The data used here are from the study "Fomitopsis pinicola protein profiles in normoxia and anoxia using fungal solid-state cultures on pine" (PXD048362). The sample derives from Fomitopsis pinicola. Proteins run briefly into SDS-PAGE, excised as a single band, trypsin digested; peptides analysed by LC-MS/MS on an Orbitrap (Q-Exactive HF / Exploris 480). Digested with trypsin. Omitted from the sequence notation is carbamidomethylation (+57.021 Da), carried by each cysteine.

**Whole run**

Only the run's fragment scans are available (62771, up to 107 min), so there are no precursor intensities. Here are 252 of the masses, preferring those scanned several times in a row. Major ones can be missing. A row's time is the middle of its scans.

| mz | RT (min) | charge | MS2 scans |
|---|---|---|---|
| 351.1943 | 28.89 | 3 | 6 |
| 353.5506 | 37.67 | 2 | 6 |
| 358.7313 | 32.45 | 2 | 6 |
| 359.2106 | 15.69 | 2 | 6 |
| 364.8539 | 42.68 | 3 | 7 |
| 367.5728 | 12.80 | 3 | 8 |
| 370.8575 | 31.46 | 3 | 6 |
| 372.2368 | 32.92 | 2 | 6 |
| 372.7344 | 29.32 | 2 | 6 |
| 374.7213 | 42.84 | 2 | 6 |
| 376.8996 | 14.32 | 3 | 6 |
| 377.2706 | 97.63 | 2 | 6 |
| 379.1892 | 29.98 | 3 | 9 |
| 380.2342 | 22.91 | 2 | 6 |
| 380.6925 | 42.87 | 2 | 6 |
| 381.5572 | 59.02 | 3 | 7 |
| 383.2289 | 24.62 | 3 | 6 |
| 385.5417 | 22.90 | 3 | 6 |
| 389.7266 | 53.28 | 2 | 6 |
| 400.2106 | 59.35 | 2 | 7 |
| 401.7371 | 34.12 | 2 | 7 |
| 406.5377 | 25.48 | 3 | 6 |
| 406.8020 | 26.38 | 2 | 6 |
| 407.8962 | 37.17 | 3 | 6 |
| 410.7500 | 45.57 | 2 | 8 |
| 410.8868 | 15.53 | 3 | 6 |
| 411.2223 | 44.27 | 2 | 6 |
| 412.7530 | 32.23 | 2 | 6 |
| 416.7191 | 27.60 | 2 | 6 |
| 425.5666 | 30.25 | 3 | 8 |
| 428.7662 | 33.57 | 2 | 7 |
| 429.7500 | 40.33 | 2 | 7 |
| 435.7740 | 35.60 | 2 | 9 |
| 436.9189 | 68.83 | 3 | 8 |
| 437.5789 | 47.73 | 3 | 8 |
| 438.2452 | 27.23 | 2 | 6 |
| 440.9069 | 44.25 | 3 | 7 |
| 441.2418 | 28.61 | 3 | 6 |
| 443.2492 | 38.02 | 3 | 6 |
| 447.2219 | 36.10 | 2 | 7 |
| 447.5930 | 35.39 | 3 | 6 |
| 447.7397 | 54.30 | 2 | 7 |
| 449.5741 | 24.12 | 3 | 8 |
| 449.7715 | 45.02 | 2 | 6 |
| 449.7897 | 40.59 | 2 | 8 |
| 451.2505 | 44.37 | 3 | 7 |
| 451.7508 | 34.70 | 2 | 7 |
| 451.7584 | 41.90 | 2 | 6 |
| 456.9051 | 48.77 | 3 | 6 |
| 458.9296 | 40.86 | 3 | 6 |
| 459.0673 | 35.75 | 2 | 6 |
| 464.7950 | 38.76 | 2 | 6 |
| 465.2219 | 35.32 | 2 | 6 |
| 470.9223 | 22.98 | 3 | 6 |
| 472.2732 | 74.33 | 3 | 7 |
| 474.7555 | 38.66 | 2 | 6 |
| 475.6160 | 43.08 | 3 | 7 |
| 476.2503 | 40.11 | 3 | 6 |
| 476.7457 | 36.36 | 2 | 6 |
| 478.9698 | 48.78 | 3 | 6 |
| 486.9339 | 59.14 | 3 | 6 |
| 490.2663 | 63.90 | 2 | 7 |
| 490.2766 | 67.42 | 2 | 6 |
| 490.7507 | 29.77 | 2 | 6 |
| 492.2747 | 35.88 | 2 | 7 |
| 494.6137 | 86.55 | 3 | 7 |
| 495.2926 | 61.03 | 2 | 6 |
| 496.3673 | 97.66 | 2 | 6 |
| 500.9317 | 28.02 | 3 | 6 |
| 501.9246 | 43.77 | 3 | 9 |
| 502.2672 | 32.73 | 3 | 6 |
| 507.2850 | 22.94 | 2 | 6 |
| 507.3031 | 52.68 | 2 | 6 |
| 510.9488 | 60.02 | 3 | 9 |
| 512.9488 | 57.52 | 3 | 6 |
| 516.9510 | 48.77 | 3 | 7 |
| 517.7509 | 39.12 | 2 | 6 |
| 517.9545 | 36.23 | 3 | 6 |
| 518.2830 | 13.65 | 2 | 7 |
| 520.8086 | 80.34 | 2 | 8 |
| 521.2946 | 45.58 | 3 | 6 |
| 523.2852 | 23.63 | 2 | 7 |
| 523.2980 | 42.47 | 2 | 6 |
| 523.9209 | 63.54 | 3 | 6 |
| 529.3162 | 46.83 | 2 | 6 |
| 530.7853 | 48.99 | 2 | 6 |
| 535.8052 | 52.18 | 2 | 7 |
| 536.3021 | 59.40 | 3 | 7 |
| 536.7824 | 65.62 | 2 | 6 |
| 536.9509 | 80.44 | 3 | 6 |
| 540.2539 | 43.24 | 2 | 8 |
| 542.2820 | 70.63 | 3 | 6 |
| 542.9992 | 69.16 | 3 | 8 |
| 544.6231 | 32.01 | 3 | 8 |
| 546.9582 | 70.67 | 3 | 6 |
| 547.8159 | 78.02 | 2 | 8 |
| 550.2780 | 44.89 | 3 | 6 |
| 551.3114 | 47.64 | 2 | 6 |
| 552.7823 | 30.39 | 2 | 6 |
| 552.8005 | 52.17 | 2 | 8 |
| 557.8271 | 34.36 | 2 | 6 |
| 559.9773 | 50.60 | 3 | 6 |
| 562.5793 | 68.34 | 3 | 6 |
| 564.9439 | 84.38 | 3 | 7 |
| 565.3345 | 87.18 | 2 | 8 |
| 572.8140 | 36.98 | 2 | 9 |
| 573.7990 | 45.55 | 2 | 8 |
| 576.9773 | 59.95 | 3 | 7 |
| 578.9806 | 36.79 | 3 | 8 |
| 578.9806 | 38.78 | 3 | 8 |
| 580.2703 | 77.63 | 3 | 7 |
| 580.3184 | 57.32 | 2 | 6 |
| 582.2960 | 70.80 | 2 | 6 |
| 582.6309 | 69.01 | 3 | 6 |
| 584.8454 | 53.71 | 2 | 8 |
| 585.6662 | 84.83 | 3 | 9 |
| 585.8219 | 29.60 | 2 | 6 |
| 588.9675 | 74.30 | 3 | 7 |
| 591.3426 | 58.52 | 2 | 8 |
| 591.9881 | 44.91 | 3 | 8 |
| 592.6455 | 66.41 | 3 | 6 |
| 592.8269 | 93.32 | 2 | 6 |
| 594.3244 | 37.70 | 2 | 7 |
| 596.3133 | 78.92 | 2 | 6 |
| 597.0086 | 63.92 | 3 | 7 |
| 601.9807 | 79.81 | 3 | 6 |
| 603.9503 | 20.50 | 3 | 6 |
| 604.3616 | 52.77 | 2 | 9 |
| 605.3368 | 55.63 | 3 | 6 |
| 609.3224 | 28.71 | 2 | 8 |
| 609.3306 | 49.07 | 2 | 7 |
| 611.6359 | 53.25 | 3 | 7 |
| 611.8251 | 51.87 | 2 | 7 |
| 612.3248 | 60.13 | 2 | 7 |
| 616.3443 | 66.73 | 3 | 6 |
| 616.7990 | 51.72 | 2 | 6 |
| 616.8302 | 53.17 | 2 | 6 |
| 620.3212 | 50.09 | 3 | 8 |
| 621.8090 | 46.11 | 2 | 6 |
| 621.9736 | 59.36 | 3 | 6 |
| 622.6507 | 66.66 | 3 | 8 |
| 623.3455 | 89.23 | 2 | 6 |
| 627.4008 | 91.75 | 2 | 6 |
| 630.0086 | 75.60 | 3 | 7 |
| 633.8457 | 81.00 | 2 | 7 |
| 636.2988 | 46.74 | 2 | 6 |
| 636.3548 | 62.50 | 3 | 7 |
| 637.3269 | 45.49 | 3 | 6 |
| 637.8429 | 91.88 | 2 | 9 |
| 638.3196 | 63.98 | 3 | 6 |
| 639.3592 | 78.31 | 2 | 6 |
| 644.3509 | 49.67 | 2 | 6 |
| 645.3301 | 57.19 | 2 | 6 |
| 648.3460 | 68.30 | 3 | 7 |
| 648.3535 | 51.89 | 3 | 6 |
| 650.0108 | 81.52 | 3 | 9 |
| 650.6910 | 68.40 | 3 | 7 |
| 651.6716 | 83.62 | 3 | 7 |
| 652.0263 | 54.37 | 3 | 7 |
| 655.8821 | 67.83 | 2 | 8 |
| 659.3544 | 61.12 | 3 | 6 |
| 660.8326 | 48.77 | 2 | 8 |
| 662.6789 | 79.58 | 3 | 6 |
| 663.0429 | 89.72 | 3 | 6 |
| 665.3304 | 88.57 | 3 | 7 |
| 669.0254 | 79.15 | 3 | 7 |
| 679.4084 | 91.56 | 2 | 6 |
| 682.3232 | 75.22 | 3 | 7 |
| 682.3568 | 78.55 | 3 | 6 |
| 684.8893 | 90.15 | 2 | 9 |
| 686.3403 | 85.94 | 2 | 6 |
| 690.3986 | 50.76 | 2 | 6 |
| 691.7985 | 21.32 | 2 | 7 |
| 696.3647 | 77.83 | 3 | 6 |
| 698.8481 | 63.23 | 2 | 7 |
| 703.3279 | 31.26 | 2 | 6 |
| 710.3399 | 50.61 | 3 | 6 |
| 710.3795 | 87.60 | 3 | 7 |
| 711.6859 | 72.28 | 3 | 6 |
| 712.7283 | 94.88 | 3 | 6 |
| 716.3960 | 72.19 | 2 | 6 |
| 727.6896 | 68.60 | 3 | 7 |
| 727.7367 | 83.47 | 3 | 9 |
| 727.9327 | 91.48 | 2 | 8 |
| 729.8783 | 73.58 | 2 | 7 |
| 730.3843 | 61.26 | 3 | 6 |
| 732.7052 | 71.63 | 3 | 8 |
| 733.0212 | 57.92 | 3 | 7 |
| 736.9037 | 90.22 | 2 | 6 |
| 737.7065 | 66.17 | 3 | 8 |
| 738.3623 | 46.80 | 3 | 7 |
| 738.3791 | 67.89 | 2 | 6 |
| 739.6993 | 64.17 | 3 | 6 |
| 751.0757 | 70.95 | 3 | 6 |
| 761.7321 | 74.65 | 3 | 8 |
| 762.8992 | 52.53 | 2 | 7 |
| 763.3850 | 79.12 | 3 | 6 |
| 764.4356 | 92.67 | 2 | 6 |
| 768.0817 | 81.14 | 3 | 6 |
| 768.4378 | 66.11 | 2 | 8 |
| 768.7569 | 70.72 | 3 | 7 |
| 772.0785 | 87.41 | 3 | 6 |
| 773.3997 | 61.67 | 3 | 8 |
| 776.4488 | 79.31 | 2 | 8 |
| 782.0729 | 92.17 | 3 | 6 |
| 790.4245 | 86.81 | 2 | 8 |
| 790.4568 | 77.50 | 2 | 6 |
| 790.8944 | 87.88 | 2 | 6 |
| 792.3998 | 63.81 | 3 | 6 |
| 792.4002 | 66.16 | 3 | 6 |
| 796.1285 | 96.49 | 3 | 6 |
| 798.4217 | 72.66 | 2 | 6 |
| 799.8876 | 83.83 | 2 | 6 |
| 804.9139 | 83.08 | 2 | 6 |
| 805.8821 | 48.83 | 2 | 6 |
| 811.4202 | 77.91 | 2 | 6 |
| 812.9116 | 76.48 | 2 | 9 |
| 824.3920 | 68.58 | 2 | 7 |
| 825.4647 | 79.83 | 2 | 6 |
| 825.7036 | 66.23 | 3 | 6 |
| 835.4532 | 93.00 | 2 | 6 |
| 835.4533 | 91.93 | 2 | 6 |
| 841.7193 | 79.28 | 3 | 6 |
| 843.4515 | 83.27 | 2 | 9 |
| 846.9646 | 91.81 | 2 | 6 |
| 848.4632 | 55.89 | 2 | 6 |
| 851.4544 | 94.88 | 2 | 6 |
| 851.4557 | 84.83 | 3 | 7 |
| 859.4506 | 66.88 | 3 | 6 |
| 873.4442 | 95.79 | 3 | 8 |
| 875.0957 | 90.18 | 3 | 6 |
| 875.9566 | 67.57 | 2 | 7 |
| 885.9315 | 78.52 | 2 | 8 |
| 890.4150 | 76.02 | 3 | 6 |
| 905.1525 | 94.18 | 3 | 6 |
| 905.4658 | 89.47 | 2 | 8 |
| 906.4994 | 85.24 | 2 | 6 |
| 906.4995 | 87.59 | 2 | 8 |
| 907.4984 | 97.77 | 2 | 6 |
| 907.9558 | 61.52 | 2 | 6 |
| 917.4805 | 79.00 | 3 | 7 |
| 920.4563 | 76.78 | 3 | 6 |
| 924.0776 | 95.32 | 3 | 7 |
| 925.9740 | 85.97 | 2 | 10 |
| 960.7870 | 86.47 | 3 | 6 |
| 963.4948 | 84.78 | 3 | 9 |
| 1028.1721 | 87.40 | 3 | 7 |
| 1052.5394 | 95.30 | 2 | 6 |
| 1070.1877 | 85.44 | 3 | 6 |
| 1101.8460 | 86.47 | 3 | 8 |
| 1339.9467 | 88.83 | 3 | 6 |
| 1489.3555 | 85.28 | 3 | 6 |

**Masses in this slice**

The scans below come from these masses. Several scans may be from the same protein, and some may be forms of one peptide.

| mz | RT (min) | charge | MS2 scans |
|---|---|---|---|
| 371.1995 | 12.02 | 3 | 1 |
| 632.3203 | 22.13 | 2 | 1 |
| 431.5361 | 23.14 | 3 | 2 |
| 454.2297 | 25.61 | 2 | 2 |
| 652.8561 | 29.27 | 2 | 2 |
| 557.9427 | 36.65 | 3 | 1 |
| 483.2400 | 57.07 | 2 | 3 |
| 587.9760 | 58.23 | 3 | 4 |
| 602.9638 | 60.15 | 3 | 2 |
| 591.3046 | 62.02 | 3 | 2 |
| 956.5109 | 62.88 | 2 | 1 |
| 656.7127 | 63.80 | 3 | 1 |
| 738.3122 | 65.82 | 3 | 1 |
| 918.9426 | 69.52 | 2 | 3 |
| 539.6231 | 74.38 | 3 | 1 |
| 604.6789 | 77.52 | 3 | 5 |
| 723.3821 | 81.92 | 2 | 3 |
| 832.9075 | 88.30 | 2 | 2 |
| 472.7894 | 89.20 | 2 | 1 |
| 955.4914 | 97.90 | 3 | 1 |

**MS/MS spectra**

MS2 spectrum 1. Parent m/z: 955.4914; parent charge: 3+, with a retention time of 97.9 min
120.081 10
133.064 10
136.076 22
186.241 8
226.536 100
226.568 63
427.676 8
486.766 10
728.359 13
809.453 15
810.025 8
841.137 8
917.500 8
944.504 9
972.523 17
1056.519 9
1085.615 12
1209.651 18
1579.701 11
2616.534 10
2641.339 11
Call: LVRPSAANYIVTPDEALYYGTEFFK (0.60)
From: Probable quinone oxidoreductase (FOMPIDRAFT_160603, S8EJ95, Fomitopsis schrenkii), if the peptide is right
Peak annotations:
120.081 10 imm. F
133.064 10 ?
136.076 22 imm. Y
186.241 8 ?
226.536 100 ?
226.568 63 ?
427.676 8 ?
486.766 10 b9 2+
728.359 13 y6
809.453 15 b8
810.025 8 ?
841.137 8 ?
917.500 8 ?
944.504 9 ?
972.523 17 b9
1056.519 9 ?
1085.615 12 b10
1209.651 18 ?
1579.701 11 y13
2616.534 10 ?
2641.339 11 ?

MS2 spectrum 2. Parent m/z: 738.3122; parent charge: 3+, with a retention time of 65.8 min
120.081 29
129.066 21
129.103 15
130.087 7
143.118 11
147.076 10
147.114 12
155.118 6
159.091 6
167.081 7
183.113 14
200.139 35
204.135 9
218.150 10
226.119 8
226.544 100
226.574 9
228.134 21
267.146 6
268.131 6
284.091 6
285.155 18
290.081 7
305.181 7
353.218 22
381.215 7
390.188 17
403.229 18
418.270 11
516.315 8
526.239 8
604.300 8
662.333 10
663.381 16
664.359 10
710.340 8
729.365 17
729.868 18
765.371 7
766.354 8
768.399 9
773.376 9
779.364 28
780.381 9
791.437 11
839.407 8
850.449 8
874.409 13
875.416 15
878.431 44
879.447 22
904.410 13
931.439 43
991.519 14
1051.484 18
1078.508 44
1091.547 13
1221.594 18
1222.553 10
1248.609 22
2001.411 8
Call: ECPSTECGAGIFMAFHQDR (0.90)
From: Ubiquitin-like domain-containing protein (FOMPIDRAFT_1142989, S8EEM3, Fomitopsis schrenkii)
Peak annotations:
120.081 29 imm. F
129.066 21 ?
129.103 15 ?
130.087 7 ?
143.118 11 ?
147.076 10 ?
147.114 12 ?
155.118 6 ?
159.091 6 ?
167.081 7 ?
183.113 14 ?
200.139 35 ?
204.135 9 ?
218.150 10 ?
226.119 8 ?
226.544 100 ?
226.574 9 ?
228.134 21 ?
267.146 6 ?
268.131 6 ?
284.091 6 ?
285.155 18 ?
290.081 7 b2
305.181 7 ?
353.218 22 ?
381.215 7 ?
390.188 17 ?
403.229 18 ?
418.270 11 ?
516.315 8 ?
526.239 8 y8 2+
604.300 8 ?
662.333 10 ?
663.381 16 ?
664.359 10 ?
710.340 8 ?
729.365 17 ?
729.868 18 ?
765.371 7 ?
766.354 8 ?
768.399 9 ?
773.376 9 y6
779.364 28 ?
780.381 9 ?
791.437 11 ?
839.407 8 ?
850.449 8 ?
874.409 13 ?
875.416 15 ?
878.431 44 ?
879.447 22 ?
904.410 13 y7
931.439 43 ?
991.519 14 ?
1051.484 18 y8
1078.508 44 ?
1091.547 13 ?
1221.594 18 y10
1222.553 10 ?
1248.609 22 ?
2001.411 8 ?
Likely interfering peptide: QVGIFGPDEDLTGK (2+), giving y1 (147.114), y2 (204.135), b2 (228.134), b3 (285.155), y3 (305.181), y4 (418.270), y6 (662.333), y9 (931.439), y10 (1078.508), y12 (1248.609)

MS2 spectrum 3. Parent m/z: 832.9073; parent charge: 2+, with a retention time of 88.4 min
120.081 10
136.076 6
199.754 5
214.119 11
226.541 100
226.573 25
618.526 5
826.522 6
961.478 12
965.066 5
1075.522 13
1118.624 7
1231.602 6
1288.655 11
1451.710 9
Call: VNYGGVNFIDTYFR (0.90)
From: Probable quinone oxidoreductase (FOMPIDRAFT_160603, S8EJ95, Fomitopsis schrenkii)
Peak annotations:
120.081 10 imm. F
136.076 6 imm. Y
199.754 5 ?
214.119 11 b2
226.541 100 ?
226.573 25 ?
618.526 5 ?
826.522 6 ?
961.478 12 y7
965.066 5 ?
1075.522 13 y8
1118.624 7 ?
1231.602 6 y10
1288.655 11 y11
1451.710 9 y12

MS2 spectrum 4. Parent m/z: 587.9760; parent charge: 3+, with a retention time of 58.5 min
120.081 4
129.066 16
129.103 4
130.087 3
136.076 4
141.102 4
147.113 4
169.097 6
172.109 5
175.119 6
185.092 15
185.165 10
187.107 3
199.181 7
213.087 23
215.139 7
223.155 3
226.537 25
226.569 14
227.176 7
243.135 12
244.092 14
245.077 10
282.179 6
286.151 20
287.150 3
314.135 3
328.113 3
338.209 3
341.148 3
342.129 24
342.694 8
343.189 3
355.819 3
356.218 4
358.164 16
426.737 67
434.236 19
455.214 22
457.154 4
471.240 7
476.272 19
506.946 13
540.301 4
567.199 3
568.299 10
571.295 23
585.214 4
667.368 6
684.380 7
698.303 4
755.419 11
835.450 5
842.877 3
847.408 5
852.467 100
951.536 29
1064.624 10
Call: AGDPDELIVPALHGTTR (0.99)
From: NAD-binding protein (FOMPIDRAFT_117227, S8FC51, Fomitopsis schrenkii)
Peak annotations:
120.081 4 ?
129.066 16 b2
129.103 4 ?
130.087 3 ?
136.076 4 ?
141.102 4 int. PA-CO
147.113 4 ?
169.097 6 int. PA
172.109 5 ?
175.119 6 y1
185.092 15 int. DP-CO
185.165 10 ?
187.107 3 ?
199.181 7 int. LI-CO
213.087 23 int. DP
215.139 7 int. EL-CO
223.155 3 ?
226.537 25 ?
226.569 14 ?
227.176 7 int. LI
243.135 12 int. EL
244.092 14 b3
245.077 10 int. DE
282.179 6 int. PAL
286.151 20 y5 2+
287.150 3 ?
314.135 3 ?
328.113 3 int. DPD
338.209 3 int. ELI-H2O
341.148 3 b4
342.129 24 int. PDE
342.694 8 y6 2+
343.189 3 ?
355.819 3 ?
356.218 4 int. ELI
358.164 16 int. DEL
426.737 67 y8 2+
434.236 19 y4
455.214 22 int. PDEL
457.154 4 int. DPDE
471.240 7 ?
476.272 19 y9 2+
506.946 13 y14 3+
540.301 4 ?
567.199 3 b6-H2O
568.299 10 int. PDELI
571.295 23 y5
585.214 4 b6
667.368 6 int. PDELIV
684.380 7 y6
698.303 4 b7
755.419 11 y7
835.450 5 y8-NH3
842.877 3 ?
847.408 5 ?
852.467 100 y8
951.536 29 y9
1064.624 10 y10

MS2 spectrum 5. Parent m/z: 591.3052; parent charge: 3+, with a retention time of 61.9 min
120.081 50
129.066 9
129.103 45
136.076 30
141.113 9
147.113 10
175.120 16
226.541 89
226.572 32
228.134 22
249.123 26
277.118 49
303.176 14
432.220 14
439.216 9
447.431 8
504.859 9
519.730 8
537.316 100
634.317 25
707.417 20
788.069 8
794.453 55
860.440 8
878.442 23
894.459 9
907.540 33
Call: INVFKEYPFTTEGAR (0.90)
From: Probable quinone oxidoreductase (FOMPIDRAFT_160603, S8EJ95, Fomitopsis schrenkii)
Peak annotations:
120.081 50 imm. F
129.066 9 ?
129.103 45 ?
136.076 30 imm. Y
141.113 9 ?
147.113 10 ?
175.120 16 y1
226.541 89 ?
226.572 32 ?
228.134 22 b2
249.123 26 ?
277.118 49 ?
303.176 14 y3
432.220 14 y4
439.216 9 ?
447.431 8 ?
504.859 9 ?
519.730 8 ?
537.316 100 ?
634.317 25 y6
707.417 20 ?
788.069 8 ?
794.453 55 ?
860.440 8 y8-H2O
878.442 23 y8
894.459 9 b7
907.540 33 ?

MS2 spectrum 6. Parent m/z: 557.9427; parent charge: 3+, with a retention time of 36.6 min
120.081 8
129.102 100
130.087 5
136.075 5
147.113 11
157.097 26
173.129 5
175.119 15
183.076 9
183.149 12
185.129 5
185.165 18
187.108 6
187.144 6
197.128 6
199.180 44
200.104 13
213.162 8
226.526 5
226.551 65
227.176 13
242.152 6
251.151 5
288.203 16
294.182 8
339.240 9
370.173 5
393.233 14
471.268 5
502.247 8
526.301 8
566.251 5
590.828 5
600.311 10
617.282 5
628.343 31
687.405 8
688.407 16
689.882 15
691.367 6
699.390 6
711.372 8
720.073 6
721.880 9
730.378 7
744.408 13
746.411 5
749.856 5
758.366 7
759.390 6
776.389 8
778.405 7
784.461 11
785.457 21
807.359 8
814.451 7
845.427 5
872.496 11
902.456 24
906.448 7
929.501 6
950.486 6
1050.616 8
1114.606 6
Call: GVDAIEHTASPYHFK (0.85)
From: NAD-binding protein (FOMPIDRAFT_117227, S8FC51, Fomitopsis schrenkii)
Peak annotations:
120.081 8 imm. F
129.102 100 a2
130.087 5 y1-NH3
136.075 5 imm. Y
147.113 11 y1
157.097 26 b2
173.129 5 ?
175.119 15 ?
183.076 9 ?
183.149 12 ?
185.129 5 ?
185.165 18 ?
187.108 6 ?
187.144 6 ?
197.128 6 ?
199.180 44 ?
200.104 13 ?
213.162 8 ?
226.526 5 ?
226.551 65 ?
227.176 13 ?
242.152 6 ?
251.151 5 ?
288.203 16 ?
294.182 8 y2
339.240 9 ?
370.173 5 ?
393.233 14 ?
471.268 5 ?
502.247 8 ?
526.301 8 ?
566.251 5 ?
590.828 5 ?
600.311 10 ?
617.282 5 ?
628.343 31 ?
687.405 8 ?
688.407 16 ?
689.882 15 ?
691.367 6 ?
699.390 6 ?
711.372 8 ?
720.073 6 ?
721.880 9 ?
730.378 7 ?
744.408 13 ?
746.411 5 ?
749.856 5 y13-NH3 2+
758.366 7 y13 2+
759.390 6 ?
776.389 8 ?
778.405 7 ?
784.461 11 ?
785.457 21 ?
807.359 8 ?
814.451 7 ?
845.427 5 ?
872.496 11 ?
902.456 24 ?
906.448 7 ?
929.501 6 ?
950.486 6 ?
1050.616 8 ?
1114.606 6 ?

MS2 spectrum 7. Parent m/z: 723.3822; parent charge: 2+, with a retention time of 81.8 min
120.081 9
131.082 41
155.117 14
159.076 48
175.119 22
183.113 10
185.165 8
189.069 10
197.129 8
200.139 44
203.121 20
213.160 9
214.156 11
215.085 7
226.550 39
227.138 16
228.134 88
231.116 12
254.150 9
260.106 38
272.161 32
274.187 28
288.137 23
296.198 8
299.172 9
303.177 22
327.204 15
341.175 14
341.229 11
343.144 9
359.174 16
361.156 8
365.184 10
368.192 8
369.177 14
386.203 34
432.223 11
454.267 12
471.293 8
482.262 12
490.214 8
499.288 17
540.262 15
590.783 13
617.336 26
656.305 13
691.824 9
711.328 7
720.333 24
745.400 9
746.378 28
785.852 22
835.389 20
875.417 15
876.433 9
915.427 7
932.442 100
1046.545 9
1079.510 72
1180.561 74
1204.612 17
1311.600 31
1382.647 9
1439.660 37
Call: QLGTLGMAWVDVR (0.90)
From: NAD-binding protein (FOMPIDRAFT_117227, S8FC51, Fomitopsis schrenkii)
Peak annotations:
120.081 9 ?
131.082 41 ?
155.117 14 ?
159.076 48 ?
175.119 22 y1
183.113 10 ?
185.165 8 ?
189.069 10 ?
197.129 8 ?
200.139 44 ?
203.121 20 ?
213.160 9 ?
214.156 11 a2
215.085 7 ?
226.550 39 ?
227.138 16 ?
228.134 88 ?
231.116 12 ?
254.150 9 ?
260.106 38 ?
272.161 32 ?
274.187 28 y2
288.137 23 ?
296.198 8 ?
299.172 9 b3
303.177 22 ?
327.204 15 ?
341.175 14 ?
341.229 11 ?
343.144 9 ?
359.174 16 ?
361.156 8 ?
365.184 10 ?
368.192 8 ?
369.177 14 ?
386.203 34 ?
432.223 11 ?
454.267 12 ?
471.293 8 ?
482.262 12 ?
490.214 8 ?
499.288 17 ?
540.262 15 ?
590.783 13 ?
617.336 26 ?
656.305 13 ?
691.824 9 ?
711.328 7 ?
720.333 24 ?
745.400 9 y6
746.378 28 ?
785.852 22 ?
835.389 20 ?
875.417 15 ?
876.433 9 y7
915.427 7 ?
932.442 100 ?
1046.545 9 y9
1079.510 72 ?
1180.561 74 ?
1204.612 17 y11
1311.600 31 ?
1382.647 9 ?
1439.660 37 ?
Likely interfering peptide: SALNIVMGAMTFGEEGKEGAR (3+), giving b2 (159.076), b3 (272.161), y3 (303.177), b4 (386.203), y4 (432.223), b5 (499.288), y6 (617.336), y7 (746.378), y8 (875.417), y9 (932.442), y10 (1079.510), y11 (1180.561), y12 (1311.600), y14 (1439.660)

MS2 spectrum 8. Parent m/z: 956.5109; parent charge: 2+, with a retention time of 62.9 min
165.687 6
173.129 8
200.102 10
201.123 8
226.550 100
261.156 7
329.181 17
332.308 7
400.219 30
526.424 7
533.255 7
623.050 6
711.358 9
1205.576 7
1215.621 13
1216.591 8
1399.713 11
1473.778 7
Call: SIQAIAINQNGDVDVINK (0.90)
From: Probable quinone oxidoreductase (FOMPIDRAFT_160603, S8EJ95, Fomitopsis schrenkii)
Peak annotations:
165.687 6 ?
173.129 8 a2
200.102 10 ?
201.123 8 b2
226.550 100 ?
261.156 7 y2
329.181 17 b3
332.308 7 ?
400.219 30 b4
526.424 7 ?
533.255 7 ?
623.050 6 ?
711.358 9 ?
1205.576 7 ?
1215.621 13 ?
1216.591 8 ?
1399.713 11 y13
1473.778 7 ?

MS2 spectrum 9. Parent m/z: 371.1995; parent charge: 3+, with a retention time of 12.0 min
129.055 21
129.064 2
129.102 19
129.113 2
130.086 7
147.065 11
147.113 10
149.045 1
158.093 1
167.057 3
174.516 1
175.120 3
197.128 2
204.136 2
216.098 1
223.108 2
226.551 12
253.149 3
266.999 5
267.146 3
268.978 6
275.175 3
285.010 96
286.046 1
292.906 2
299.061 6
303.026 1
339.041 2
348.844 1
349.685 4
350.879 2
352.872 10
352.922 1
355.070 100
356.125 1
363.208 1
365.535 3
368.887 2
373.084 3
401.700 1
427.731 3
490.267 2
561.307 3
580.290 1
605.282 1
Call: EKGVHASQAGK (0.90)
From: NAD-binding protein (FOMPIDRAFT_117227, S8FC51, Fomitopsis schrenkii)
Peak annotations:
129.055 21 ?
129.064 2 ?
129.102 19 y1-H2O
129.113 2 ?
130.086 7 y1-NH3
147.065 11 ?
147.113 10 y1
149.045 1 ?
158.093 1 ?
167.057 3 ?
174.516 1 ?
175.120 3 ?
197.128 2 ?
204.136 2 y2
216.098 1 ?
223.108 2 ?
226.551 12 ?
253.149 3 ?
266.999 5 ?
267.146 3 b5-H2O 2+
268.978 6 ?
275.175 3 y3
285.010 96 ?
286.046 1 ?
292.906 2 ?
299.061 6 ?
303.026 1 ?
339.041 2 ?
348.844 1 ?
349.685 4 y7 2+
350.879 2 ?
352.872 10 ?
352.922 1 ?
355.070 100 ?
356.125 1 ?
363.208 1 ?
365.535 3 ?
368.887 2 ?
373.084 3 ?
401.700 1 ?
427.731 3 y9 2+
490.267 2 y5
561.307 3 y6
580.290 1 ?
605.282 1 ?

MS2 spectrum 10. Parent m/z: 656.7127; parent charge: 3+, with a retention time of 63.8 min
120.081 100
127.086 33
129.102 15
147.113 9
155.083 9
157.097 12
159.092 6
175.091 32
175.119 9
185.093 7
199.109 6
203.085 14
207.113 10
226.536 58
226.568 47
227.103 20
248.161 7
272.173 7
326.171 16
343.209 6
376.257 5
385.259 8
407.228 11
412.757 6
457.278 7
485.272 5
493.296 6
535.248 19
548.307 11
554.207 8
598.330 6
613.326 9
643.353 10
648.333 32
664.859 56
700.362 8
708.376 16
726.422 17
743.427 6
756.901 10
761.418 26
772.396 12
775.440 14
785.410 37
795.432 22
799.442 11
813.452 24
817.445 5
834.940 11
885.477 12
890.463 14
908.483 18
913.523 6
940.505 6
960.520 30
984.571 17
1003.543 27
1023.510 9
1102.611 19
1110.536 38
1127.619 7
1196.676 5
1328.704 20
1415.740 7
Call: RVVITSSVAAVLETQAAPR (0.98)
From: NAD-binding protein (FOMPIDRAFT_117227, S8FC51, Fomitopsis schrenkii)
Peak annotations:
120.081 100 b2-NH3 2+
127.086 33 ?
129.102 15 ?
147.113 9 ?
155.083 9 ?
157.097 12 ?
159.092 6 ?
175.091 32 ?
175.119 9 y1
185.093 7 ?
199.109 6 ?
203.085 14 ?
207.113 10 ?
226.536 58 ?
226.568 47 ?
227.103 20 ?
248.161 7 ?
272.173 7 y2
326.171 16 ?
343.209 6 y3
376.257 5 ?
385.259 8 ?
407.228 11 ?
412.757 6 b8-H2O 2+
457.278 7 b9 2+
485.272 5 ?
493.296 6 ?
535.248 19 ?
548.307 11 ?
554.207 8 ?
598.330 6 ?
613.326 9 ?
643.353 10 y6
648.333 32 ?
664.859 56 ?
700.362 8 ?
708.376 16 ?
726.422 17 b7-NH3
743.427 6 ?
756.901 10 ?
761.418 26 ?
772.396 12 y7
775.440 14 ?
785.410 37 ?
795.432 22 ?
799.442 11 ?
813.452 24 ?
817.445 5 ?
834.940 11 ?
885.477 12 y8
890.463 14 ?
908.483 18 ?
913.523 6 ?
940.505 6 ?
960.520 30 ?
984.571 17 b10
1003.543 27 ?
1023.510 9 ?
1102.611 19 ?
1110.536 38 ?
1127.619 7 ?
1196.676 5 ?
1328.704 20 ?
1415.740 7 ?

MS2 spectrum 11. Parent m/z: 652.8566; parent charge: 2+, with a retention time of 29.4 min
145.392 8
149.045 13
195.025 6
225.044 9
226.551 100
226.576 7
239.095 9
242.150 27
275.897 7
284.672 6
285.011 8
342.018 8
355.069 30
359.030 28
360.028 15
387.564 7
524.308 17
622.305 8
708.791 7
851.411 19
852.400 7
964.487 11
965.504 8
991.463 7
Call: GAIVIGTTSTQEK (0.90)
From: Probable quinone oxidoreductase (FOMPIDRAFT_160603, S8EJ95, Fomitopsis schrenkii)
Peak annotations:
145.392 8 ?
149.045 13 ?
195.025 6 ?
225.044 9 ?
226.551 100 ?
226.576 7 ?
239.095 9 ?
242.150 27 b3
275.897 7 ?
284.672 6 ?
285.011 8 ?
342.018 8 ?
355.069 30 ?
359.030 28 ?
360.028 15 ?
387.564 7 ?
524.308 17 ?
622.305 8 ?
708.791 7 ?
851.411 19 y8
852.400 7 ?
964.487 11 y9
965.504 8 ?
991.463 7 ?

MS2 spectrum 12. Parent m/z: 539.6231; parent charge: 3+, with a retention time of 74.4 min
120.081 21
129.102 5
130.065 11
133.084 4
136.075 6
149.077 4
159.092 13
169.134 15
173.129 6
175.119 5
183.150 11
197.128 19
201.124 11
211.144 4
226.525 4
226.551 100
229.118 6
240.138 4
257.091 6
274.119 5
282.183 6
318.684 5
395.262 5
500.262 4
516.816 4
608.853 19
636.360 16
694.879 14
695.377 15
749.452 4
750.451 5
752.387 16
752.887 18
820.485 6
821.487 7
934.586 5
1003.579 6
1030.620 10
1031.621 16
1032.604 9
Call: LDGDGRPIAFTLWR (0.90)
From: galacturonan 1,4-alpha-galacturonidase (DAEQUDRAFT_747453, A0A165LIS5, Daedalea quercina)
Peak annotations:
120.081 21 imm. F
129.102 5 ?
130.065 11 ?
133.084 4 ?
136.075 6 ?
149.077 4 ?
159.092 13 imm. W
169.134 15 ?
173.129 6 ?
175.119 5 y1
183.150 11 ?
197.128 19 ?
201.124 11 a2
211.144 4 ?
226.525 4 ?
226.551 100 ?
229.118 6 b2
240.138 4 ?
257.091 6 ?
274.119 5 ?
282.183 6 int. PIA
318.684 5 ?
395.262 5 ?
500.262 4 ?
516.816 4 ?
608.853 19 y10 2+
636.360 16 ?
694.879 14 y12 2+
695.377 15 y12 2+ M+1
749.452 4 ?
750.451 5 ?
752.387 16 y13 2+
752.887 18 y13 2+ M+1
820.485 6 ?
821.487 7 ?
934.586 5 ?
1003.579 6 y8
1030.620 10 ?
1031.621 16 ?
1032.604 9 ?

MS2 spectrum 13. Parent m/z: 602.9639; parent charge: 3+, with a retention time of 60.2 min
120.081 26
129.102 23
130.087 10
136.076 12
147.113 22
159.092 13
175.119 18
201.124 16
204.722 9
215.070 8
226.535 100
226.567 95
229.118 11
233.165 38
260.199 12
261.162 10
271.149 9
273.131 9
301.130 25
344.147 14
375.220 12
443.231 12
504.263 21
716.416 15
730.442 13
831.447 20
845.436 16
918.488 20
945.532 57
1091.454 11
Call: YHGISETTSDIVEDLK (0.99)
From: NAD-binding protein (FOMPIDRAFT_117227, S8FC51, Fomitopsis schrenkii)
Peak annotations:
120.081 26 ?
129.102 23 y1-H2O
130.087 10 y1-NH3
136.076 12 imm. Y
147.113 22 y1
159.092 13 ?
175.119 18 ?
201.124 16 ?
204.722 9 ?
215.070 8 ?
226.535 100 ?
226.567 95 ?
229.118 11 ?
233.165 38 ?
260.199 12 y2
261.162 10 ?
271.149 9 ?
273.131 9 a2
301.130 25 b2
344.147 14 int. VED
375.220 12 y3
443.231 12 ?
504.263 21 y4
716.416 15 y6
730.442 13 ?
831.447 20 y7
845.436 16 ?
918.488 20 y8
945.532 57 ?
1091.454 11 b10

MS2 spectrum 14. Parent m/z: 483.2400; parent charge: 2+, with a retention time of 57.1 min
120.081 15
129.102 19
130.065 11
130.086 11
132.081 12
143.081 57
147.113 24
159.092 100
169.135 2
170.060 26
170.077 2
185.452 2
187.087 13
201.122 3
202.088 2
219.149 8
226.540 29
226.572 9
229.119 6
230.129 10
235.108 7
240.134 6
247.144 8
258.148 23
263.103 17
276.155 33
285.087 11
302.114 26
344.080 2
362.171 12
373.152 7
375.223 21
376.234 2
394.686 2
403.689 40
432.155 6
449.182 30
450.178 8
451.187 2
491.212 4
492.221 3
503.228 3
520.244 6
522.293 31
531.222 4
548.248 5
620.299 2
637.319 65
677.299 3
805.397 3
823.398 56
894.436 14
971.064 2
Call: AAWDFVEK (0.99)
From: NAD-binding protein (FOMPIDRAFT_117227, S8FC51, Fomitopsis schrenkii)
Peak annotations:
120.081 15 imm. F
129.102 19 y1-H2O
130.065 11 ?
130.086 11 y1-NH3
132.081 12 ?
143.081 57 b2
147.113 24 y1
159.092 100 imm. W
169.135 2 ?
170.060 26 ?
170.077 2 ?
185.452 2 ?
187.087 13 ?
201.122 3 int. VE-CO
202.088 2 ?
219.149 8 int. FV-CO
226.540 29 ?
226.572 9 ?
229.119 6 int. VE
230.129 10 ?
235.108 7 int. DF-CO
240.134 6 ?
247.144 8 int. FV
258.148 23 y2-H2O
263.103 17 int. DF
276.155 33 y2
285.087 11 ?
302.114 26 int. WD
344.080 2 ?
362.171 12 int. DFV
373.152 7 int. AWD
375.223 21 y3
376.234 2 ?
394.686 2 ?
403.689 40 y6-NH3 2+
432.155 6 ?
449.182 30 int. WDF
450.178 8 ?
451.187 2 ?
491.212 4 int. DFVE
492.221 3 ?
503.228 3 ?
520.244 6 ?
522.293 31 y4
531.222 4 ?
548.248 5 int. WDFV
620.299 2 ?
637.319 65 y5
677.299 3 ?
805.397 3 ?
823.398 56 y6
894.436 14 y7
971.064 2 ?

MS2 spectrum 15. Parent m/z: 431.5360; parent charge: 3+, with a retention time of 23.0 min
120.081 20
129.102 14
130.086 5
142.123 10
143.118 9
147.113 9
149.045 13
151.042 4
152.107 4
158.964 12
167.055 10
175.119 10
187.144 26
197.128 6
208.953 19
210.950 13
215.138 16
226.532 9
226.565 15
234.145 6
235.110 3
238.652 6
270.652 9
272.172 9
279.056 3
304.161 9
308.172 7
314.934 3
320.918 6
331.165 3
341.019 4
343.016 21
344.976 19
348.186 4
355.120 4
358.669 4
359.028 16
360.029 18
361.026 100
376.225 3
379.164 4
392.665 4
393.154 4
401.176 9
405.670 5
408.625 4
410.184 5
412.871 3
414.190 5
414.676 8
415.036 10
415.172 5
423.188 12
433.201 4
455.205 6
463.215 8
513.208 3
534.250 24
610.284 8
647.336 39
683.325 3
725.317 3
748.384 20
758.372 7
Call: AVHM(ox)LDFDNSK (0.90)
From: NAD-binding protein (FOMPIDRAFT_117227, S8FC51, Fomitopsis schrenkii)
Peak annotations:
120.081 20 imm. F
129.102 14 y1-H2O
130.086 5 y1-NH3
142.123 10 ?
143.118 9 a2
147.113 9 y1
149.045 13 ?
151.042 4 ?
152.107 4 ?
158.964 12 ?
167.055 10 ?
175.119 10 ?
187.144 26 ?
197.128 6 ?
208.953 19 ?
210.950 13 ?
215.138 16 ?
226.532 9 ?
226.565 15 ?
234.145 6 y2
235.110 3 ?
238.652 6 ?
270.652 9 ?
272.172 9 ?
279.056 3 ?
304.161 9 ?
308.172 7 b3
314.934 3 ?
320.918 6 ?
331.165 3 y3-NH3
341.019 4 ?
343.016 21 ?
344.976 19 ?
348.186 4 y3
355.120 4 ?
358.669 4 ?
359.028 16 ?
360.029 18 ?
361.026 100 ?
376.225 3 ?
379.164 4 ?
392.665 4 ?
393.154 4 ?
401.176 9 ?
405.670 5 ?
408.625 4 ?
410.184 5 ?
412.871 3 ?
414.190 5 ?
414.676 8 ?
415.036 10 ?
415.172 5 ?
423.188 12 ?
433.201 4 ?
455.205 6 b4
463.215 8 y4
513.208 3 ?
534.250 24 ?
610.284 8 y5
647.336 39 ?
683.325 3 b6
725.317 3 y6
748.384 20 ?
758.372 7 ?

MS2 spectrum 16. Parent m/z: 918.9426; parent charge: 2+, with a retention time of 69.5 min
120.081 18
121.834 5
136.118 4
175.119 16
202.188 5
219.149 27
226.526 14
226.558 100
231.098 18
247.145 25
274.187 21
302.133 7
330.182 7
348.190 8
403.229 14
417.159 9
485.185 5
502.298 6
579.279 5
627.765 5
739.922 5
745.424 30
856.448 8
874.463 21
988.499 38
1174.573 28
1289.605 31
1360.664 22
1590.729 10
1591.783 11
Call: VFTEADWNEGSVVEVR (0.99)
From: NAD-binding protein (FOMPIDRAFT_117227, S8FC51, Fomitopsis schrenkii)
Peak annotations:
120.081 18 imm. F
121.834 5 ?
136.118 4 ?
175.119 16 y1
202.188 5 ?
219.149 27 a2
226.526 14 ?
226.558 100 ?
231.098 18 int. TE
247.145 25 b2
274.187 21 y2
302.133 7 int. TEA
330.182 7 b3-H2O
348.190 8 b3
403.229 14 y3
417.159 9 int. TEAD
485.185 5 ?
502.298 6 y4
579.279 5 y10-NH3 2+
627.765 5 ?
739.922 5 ?
745.424 30 y7
856.448 8 y8-H2O
874.463 21 y8
988.499 38 y9
1174.573 28 y10
1289.605 31 y11
1360.664 22 y12
1590.729 10 y14
1591.783 11 ?

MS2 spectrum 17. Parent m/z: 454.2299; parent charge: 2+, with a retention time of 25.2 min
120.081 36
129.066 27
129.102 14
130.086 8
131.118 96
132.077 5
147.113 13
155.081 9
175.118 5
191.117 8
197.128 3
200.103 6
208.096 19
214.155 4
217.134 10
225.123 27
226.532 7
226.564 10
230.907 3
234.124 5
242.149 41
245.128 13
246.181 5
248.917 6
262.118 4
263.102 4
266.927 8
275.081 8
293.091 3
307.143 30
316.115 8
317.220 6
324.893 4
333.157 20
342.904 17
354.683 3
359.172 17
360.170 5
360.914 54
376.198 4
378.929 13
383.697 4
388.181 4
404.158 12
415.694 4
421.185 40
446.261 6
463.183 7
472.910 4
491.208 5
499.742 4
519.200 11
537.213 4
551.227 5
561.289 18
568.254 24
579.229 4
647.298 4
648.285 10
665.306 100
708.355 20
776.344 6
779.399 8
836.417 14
Call: AGAFDEAVK (0.99)
From: NAD-binding protein (FOMPIDRAFT_117227, S8FC51, Fomitopsis schrenkii)
Peak annotations:
120.081 36 imm. F
129.066 27 b2
129.102 14 y1-H2O
130.086 8 y1-NH3
131.118 96 ?
132.077 5 ?
147.113 13 y1
155.081 9 ?
175.118 5 ?
191.117 8 ?
197.128 3 ?
200.103 6 b3
208.096 19 ?
214.155 4 ?
217.134 10 ?
225.123 27 ?
226.532 7 ?
226.564 10 ?
230.907 3 ?
234.124 5 ?
242.149 41 ?
245.128 13 ?
246.181 5 y2
248.917 6 ?
262.118 4 ?
263.102 4 ?
266.927 8 ?
275.081 8 ?
293.091 3 ?
307.143 30 ?
316.115 8 ?
317.220 6 y3
324.893 4 ?
333.157 20 ?
342.904 17 ?
354.683 3 y6 2+
359.172 17 ?
360.170 5 ?
360.914 54 ?
376.198 4 ?
378.929 13 ?
383.697 4 ?
388.181 4 ?
404.158 12 ?
415.694 4 ?
421.185 40 ?
446.261 6 y4
463.183 7 ?
472.910 4 ?
491.208 5 ?
499.742 4 ?
519.200 11 ?
537.213 4 ?
551.227 5 ?
561.289 18 y5
568.254 24 ?
579.229 4 ?
647.298 4 ?
648.285 10 ?
665.306 100 ?
708.355 20 y6
776.344 6 ?
779.399 8 y7
836.417 14 y8

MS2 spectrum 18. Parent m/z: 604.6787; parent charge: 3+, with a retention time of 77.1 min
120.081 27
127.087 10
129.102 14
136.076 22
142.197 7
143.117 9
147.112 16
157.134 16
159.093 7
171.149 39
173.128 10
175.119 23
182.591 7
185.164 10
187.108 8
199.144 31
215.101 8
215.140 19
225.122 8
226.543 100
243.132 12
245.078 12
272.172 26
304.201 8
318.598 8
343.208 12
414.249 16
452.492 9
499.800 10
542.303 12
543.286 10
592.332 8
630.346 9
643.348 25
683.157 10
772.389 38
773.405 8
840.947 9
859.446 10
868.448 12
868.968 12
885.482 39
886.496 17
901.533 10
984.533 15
Against scan 10, this peptide measures about 156.10 Da lighter. Recurring here: that scan's y1, y2, y3, y6, y7 and y8.
Call: VVITSSVAAVLETQAAPR (0.99)
From: NAD-binding protein (FOMPIDRAFT_117227, S8FC51, Fomitopsis schrenkii)
Peak annotations:
120.081 27 ?
127.087 10 ?
129.102 14 ?
136.076 22 ?
142.197 7 ?
143.117 9 ?
147.112 16 ?
157.134 16 ?
159.093 7 ?
171.149 39 a2
173.128 10 ?
175.119 23 y1
182.591 7 ?
185.164 10 ?
187.108 8 ?
199.144 31 b2
215.101 8 ?
215.140 19 ?
225.122 8 ?
226.543 100 ?
243.132 12 ?
245.078 12 ?
272.172 26 y2
304.201 8 ?
318.598 8 ?
343.208 12 y3
414.249 16 y4
452.492 9 ?
499.800 10 ?
542.303 12 y5
543.286 10 ?
592.332 8 ?
630.346 9 ?
643.348 25 y6
683.157 10 ?
772.389 38 y7
773.405 8 ?
840.947 9 ?
859.446 10 ?
868.448 12 y8-NH3
868.968 12 ?
885.482 39 y8
886.496 17 ?
901.533 10 ?
984.533 15 y9

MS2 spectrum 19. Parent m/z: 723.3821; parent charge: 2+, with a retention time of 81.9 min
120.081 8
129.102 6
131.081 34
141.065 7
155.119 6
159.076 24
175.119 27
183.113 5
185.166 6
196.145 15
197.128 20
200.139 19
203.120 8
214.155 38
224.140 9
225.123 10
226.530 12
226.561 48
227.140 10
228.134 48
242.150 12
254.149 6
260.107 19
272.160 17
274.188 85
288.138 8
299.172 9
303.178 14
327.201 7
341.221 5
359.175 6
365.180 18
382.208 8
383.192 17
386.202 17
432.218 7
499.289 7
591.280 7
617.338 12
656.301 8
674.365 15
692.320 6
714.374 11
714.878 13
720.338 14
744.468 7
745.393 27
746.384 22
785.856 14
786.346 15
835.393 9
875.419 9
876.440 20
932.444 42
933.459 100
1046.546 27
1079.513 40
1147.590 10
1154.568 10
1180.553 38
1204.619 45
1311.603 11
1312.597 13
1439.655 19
Same precursor as scan 7 and at about the same time. The peaks in common include scan 7's b3, y1, y2, y6, y7, y9 and y11.
Call: QLGTLGMAWVDVR (0.99)
From: NAD-binding protein (FOMPIDRAFT_117227, S8FC51, Fomitopsis schrenkii)
Peak annotations:
120.081 8 ?
129.102 6 ?
131.081 34 ?
141.065 7 ?
155.119 6 ?
159.076 24 ?
175.119 27 y1
183.113 5 ?
185.166 6 ?
196.145 15 ?
197.128 20 ?
200.139 19 ?
203.120 8 ?
214.155 38 a2
224.140 9 b2-H2O
225.123 10 b2-NH3
226.530 12 ?
226.561 48 ?
227.140 10 ?
228.134 48 ?
242.150 12 b2
254.149 6 ?
260.107 19 int. GMA
272.160 17 ?
274.188 85 y2
288.138 8 ?
299.172 9 b3
303.178 14 ?
327.201 7 ?
341.221 5 ?
359.175 6 ?
365.180 18 ?
382.208 8 b4-H2O
383.192 17 b4-NH3
386.202 17 ?
432.218 7 ?
499.289 7 ?
591.280 7 ?
617.338 12 ?
656.301 8 ?
674.365 15 y5
692.320 6 ?
714.374 11 p-H2O 2+
714.878 13 p-H2O 2+ M+1
720.338 14 ?
744.468 7 ?
745.393 27 y6
746.384 22 ?
785.856 14 ?
786.346 15 ?
835.393 9 ?
875.419 9 ?
876.440 20 y7
932.444 42 ?
933.459 100 y8
1046.546 27 y9
1079.513 40 ?
1147.590 10 y10
1154.568 10 b11-H2O
1180.553 38 ?
1204.619 45 y11
1311.603 11 ?
1312.597 13 ?
1439.655 19 ?
Likely interfering peptide: SALNIVMGAMTFGEEGKEGAR (3+), giving b2 (159.076), b3 (272.160), y3 (303.178), b4 (386.202), y4 (432.218), b5 (499.289), y6 (617.338), y7 (746.384), y8 (875.419), y9 (932.444), y10 (1079.513), y11 (1180.553), y12 (1311.603), y14 (1439.655)

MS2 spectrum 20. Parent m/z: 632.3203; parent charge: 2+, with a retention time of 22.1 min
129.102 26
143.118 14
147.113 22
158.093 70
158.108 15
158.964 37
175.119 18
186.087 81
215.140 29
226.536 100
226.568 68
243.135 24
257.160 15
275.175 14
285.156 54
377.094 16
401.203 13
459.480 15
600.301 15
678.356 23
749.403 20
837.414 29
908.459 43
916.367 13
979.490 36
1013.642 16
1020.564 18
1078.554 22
Call: NAVAAGQDYVQK (0.99)
From: Protein YIF1 (FOMPIDRAFT_1136636, S8EU73, Fomitopsis schrenkii)
Peak annotations:
129.102 26 y1-H2O
143.118 14 ?
147.113 22 y1
158.093 70 a2
158.108 15 ?
158.964 37 ?
175.119 18 ?
186.087 81 b2
215.140 29 ?
226.536 100 ?
226.568 68 ?
243.135 24 ?
257.160 15 a3
275.175 14 y2
285.156 54 b3
377.094 16 ?
401.203 13 ?
459.480 15 ?
600.301 15 ?
678.356 23 ?
749.403 20 ?
837.414 29 y7
908.459 43 y8
916.367 13 ?
979.490 36 y9
1013.642 16 ?
1020.564 18 ?
1078.554 22 y10

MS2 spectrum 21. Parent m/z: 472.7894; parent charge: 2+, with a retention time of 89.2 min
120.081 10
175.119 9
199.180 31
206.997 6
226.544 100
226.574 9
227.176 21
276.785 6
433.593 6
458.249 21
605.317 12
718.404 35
Call: LLLFPWR (0.98)
From: Protein YIF1 (FOMPIDRAFT_1136636, S8EU73, Fomitopsis schrenkii)
Peak annotations:
120.081 10 imm. F
175.119 9 y1
199.180 31 a2
206.997 6 ?
226.544 100 ?
226.574 9 ?
227.176 21 b2
276.785 6 ?
433.593 6 ?
458.249 21 y3
605.317 12 y4
718.404 35 y5

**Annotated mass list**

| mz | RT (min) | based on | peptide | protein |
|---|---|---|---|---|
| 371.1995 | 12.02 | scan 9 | EKGVHASQAGK | NAD-binding protein (S8FC51) |
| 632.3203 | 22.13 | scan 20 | NAVAAGQDYVQK | Protein YIF1 (S8EU73) |
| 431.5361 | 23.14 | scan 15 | AVHM(ox)LDFDNSK | NAD-binding protein (S8FC51) |
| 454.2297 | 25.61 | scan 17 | AGAFDEAVK | NAD-binding protein (S8FC51) |
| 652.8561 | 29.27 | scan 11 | GAIVIGTTSTQEK | Probable quinone oxidoreductase (S8EJ95) |
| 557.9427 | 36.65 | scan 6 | GVDAIEHTASPYHFK | NAD-binding protein (S8FC51) |
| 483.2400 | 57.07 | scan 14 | AAWDFVEK | NAD-binding protein (S8FC51) |
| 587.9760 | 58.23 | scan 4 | AGDPDELIVPALHGTTR | NAD-binding protein (S8FC51) |
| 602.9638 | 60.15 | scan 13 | YHGISETTSDIVEDLK | NAD-binding protein (S8FC51) |
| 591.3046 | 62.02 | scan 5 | INVFKEYPFTTEGAR | Probable quinone oxidoreductase (S8EJ95) |
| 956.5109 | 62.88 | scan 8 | SIQAIAINQNGDVDVINK | Probable quinone oxidoreductase (S8EJ95) |
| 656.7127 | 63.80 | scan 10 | RVVITSSVAAVLETQAAPR | NAD-binding protein (S8FC51) |
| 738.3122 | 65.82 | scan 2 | ECPSTECGAGIFMAFHQDR | Ubiquitin-like domain-containing protein (S8EEM3) |
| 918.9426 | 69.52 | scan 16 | VFTEADWNEGSVVEVR | NAD-binding protein (S8FC51) |
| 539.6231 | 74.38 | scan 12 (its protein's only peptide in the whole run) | LDGDGRPIAFTLWR | galacturonan 1,4-alpha-galacturonidase (A0A165LIS5) (rests on one peptide) |
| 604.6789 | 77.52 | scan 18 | VVITSSVAAVLETQAAPR | NAD-binding protein (S8FC51) |
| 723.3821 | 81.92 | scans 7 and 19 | QLGTLGMAWVDVR | NAD-binding protein (S8FC51) |
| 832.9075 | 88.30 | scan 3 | VNYGGVNFIDTYFR | Probable quinone oxidoreductase (S8EJ95) |
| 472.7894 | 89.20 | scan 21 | LLLFPWR | Protein YIF1 (S8EU73) |
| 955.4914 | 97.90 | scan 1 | LVRPSAANYIVTPDEALYYGTEFFK (uncertain) | Probable quinone oxidoreductase (S8EJ95), if the peptide is right |

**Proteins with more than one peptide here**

- Scans 3, 5, 8 and 11: 4 peptides of Probable quinone oxidoreductase (FOMPIDRAFT_160603, S8EJ95, Fomitopsis schrenkii). These scans cover residues 6-23, 40-53, 178-190 and 306-320 of its 342 residues. Scan 1 may belong here too.
- Scans 4, 6, 7, 9, 10, 13, 14, 15, 16, 17, 18 and 19: 11 peptides of NAD-binding protein (FOMPIDRAFT_117227, S8FC51, Fomitopsis schrenkii). These scans cover residues 68-108, 122-167, 178-185, 236-248, 303-313 and 322-337 of its 342 residues.
- Scans 20 and 21: 2 peptides of Protein YIF1 (FOMPIDRAFT_1136636, S8EU73, Fomitopsis schrenkii). These scans cover residues 39-50 and 78-84 of its 270 residues.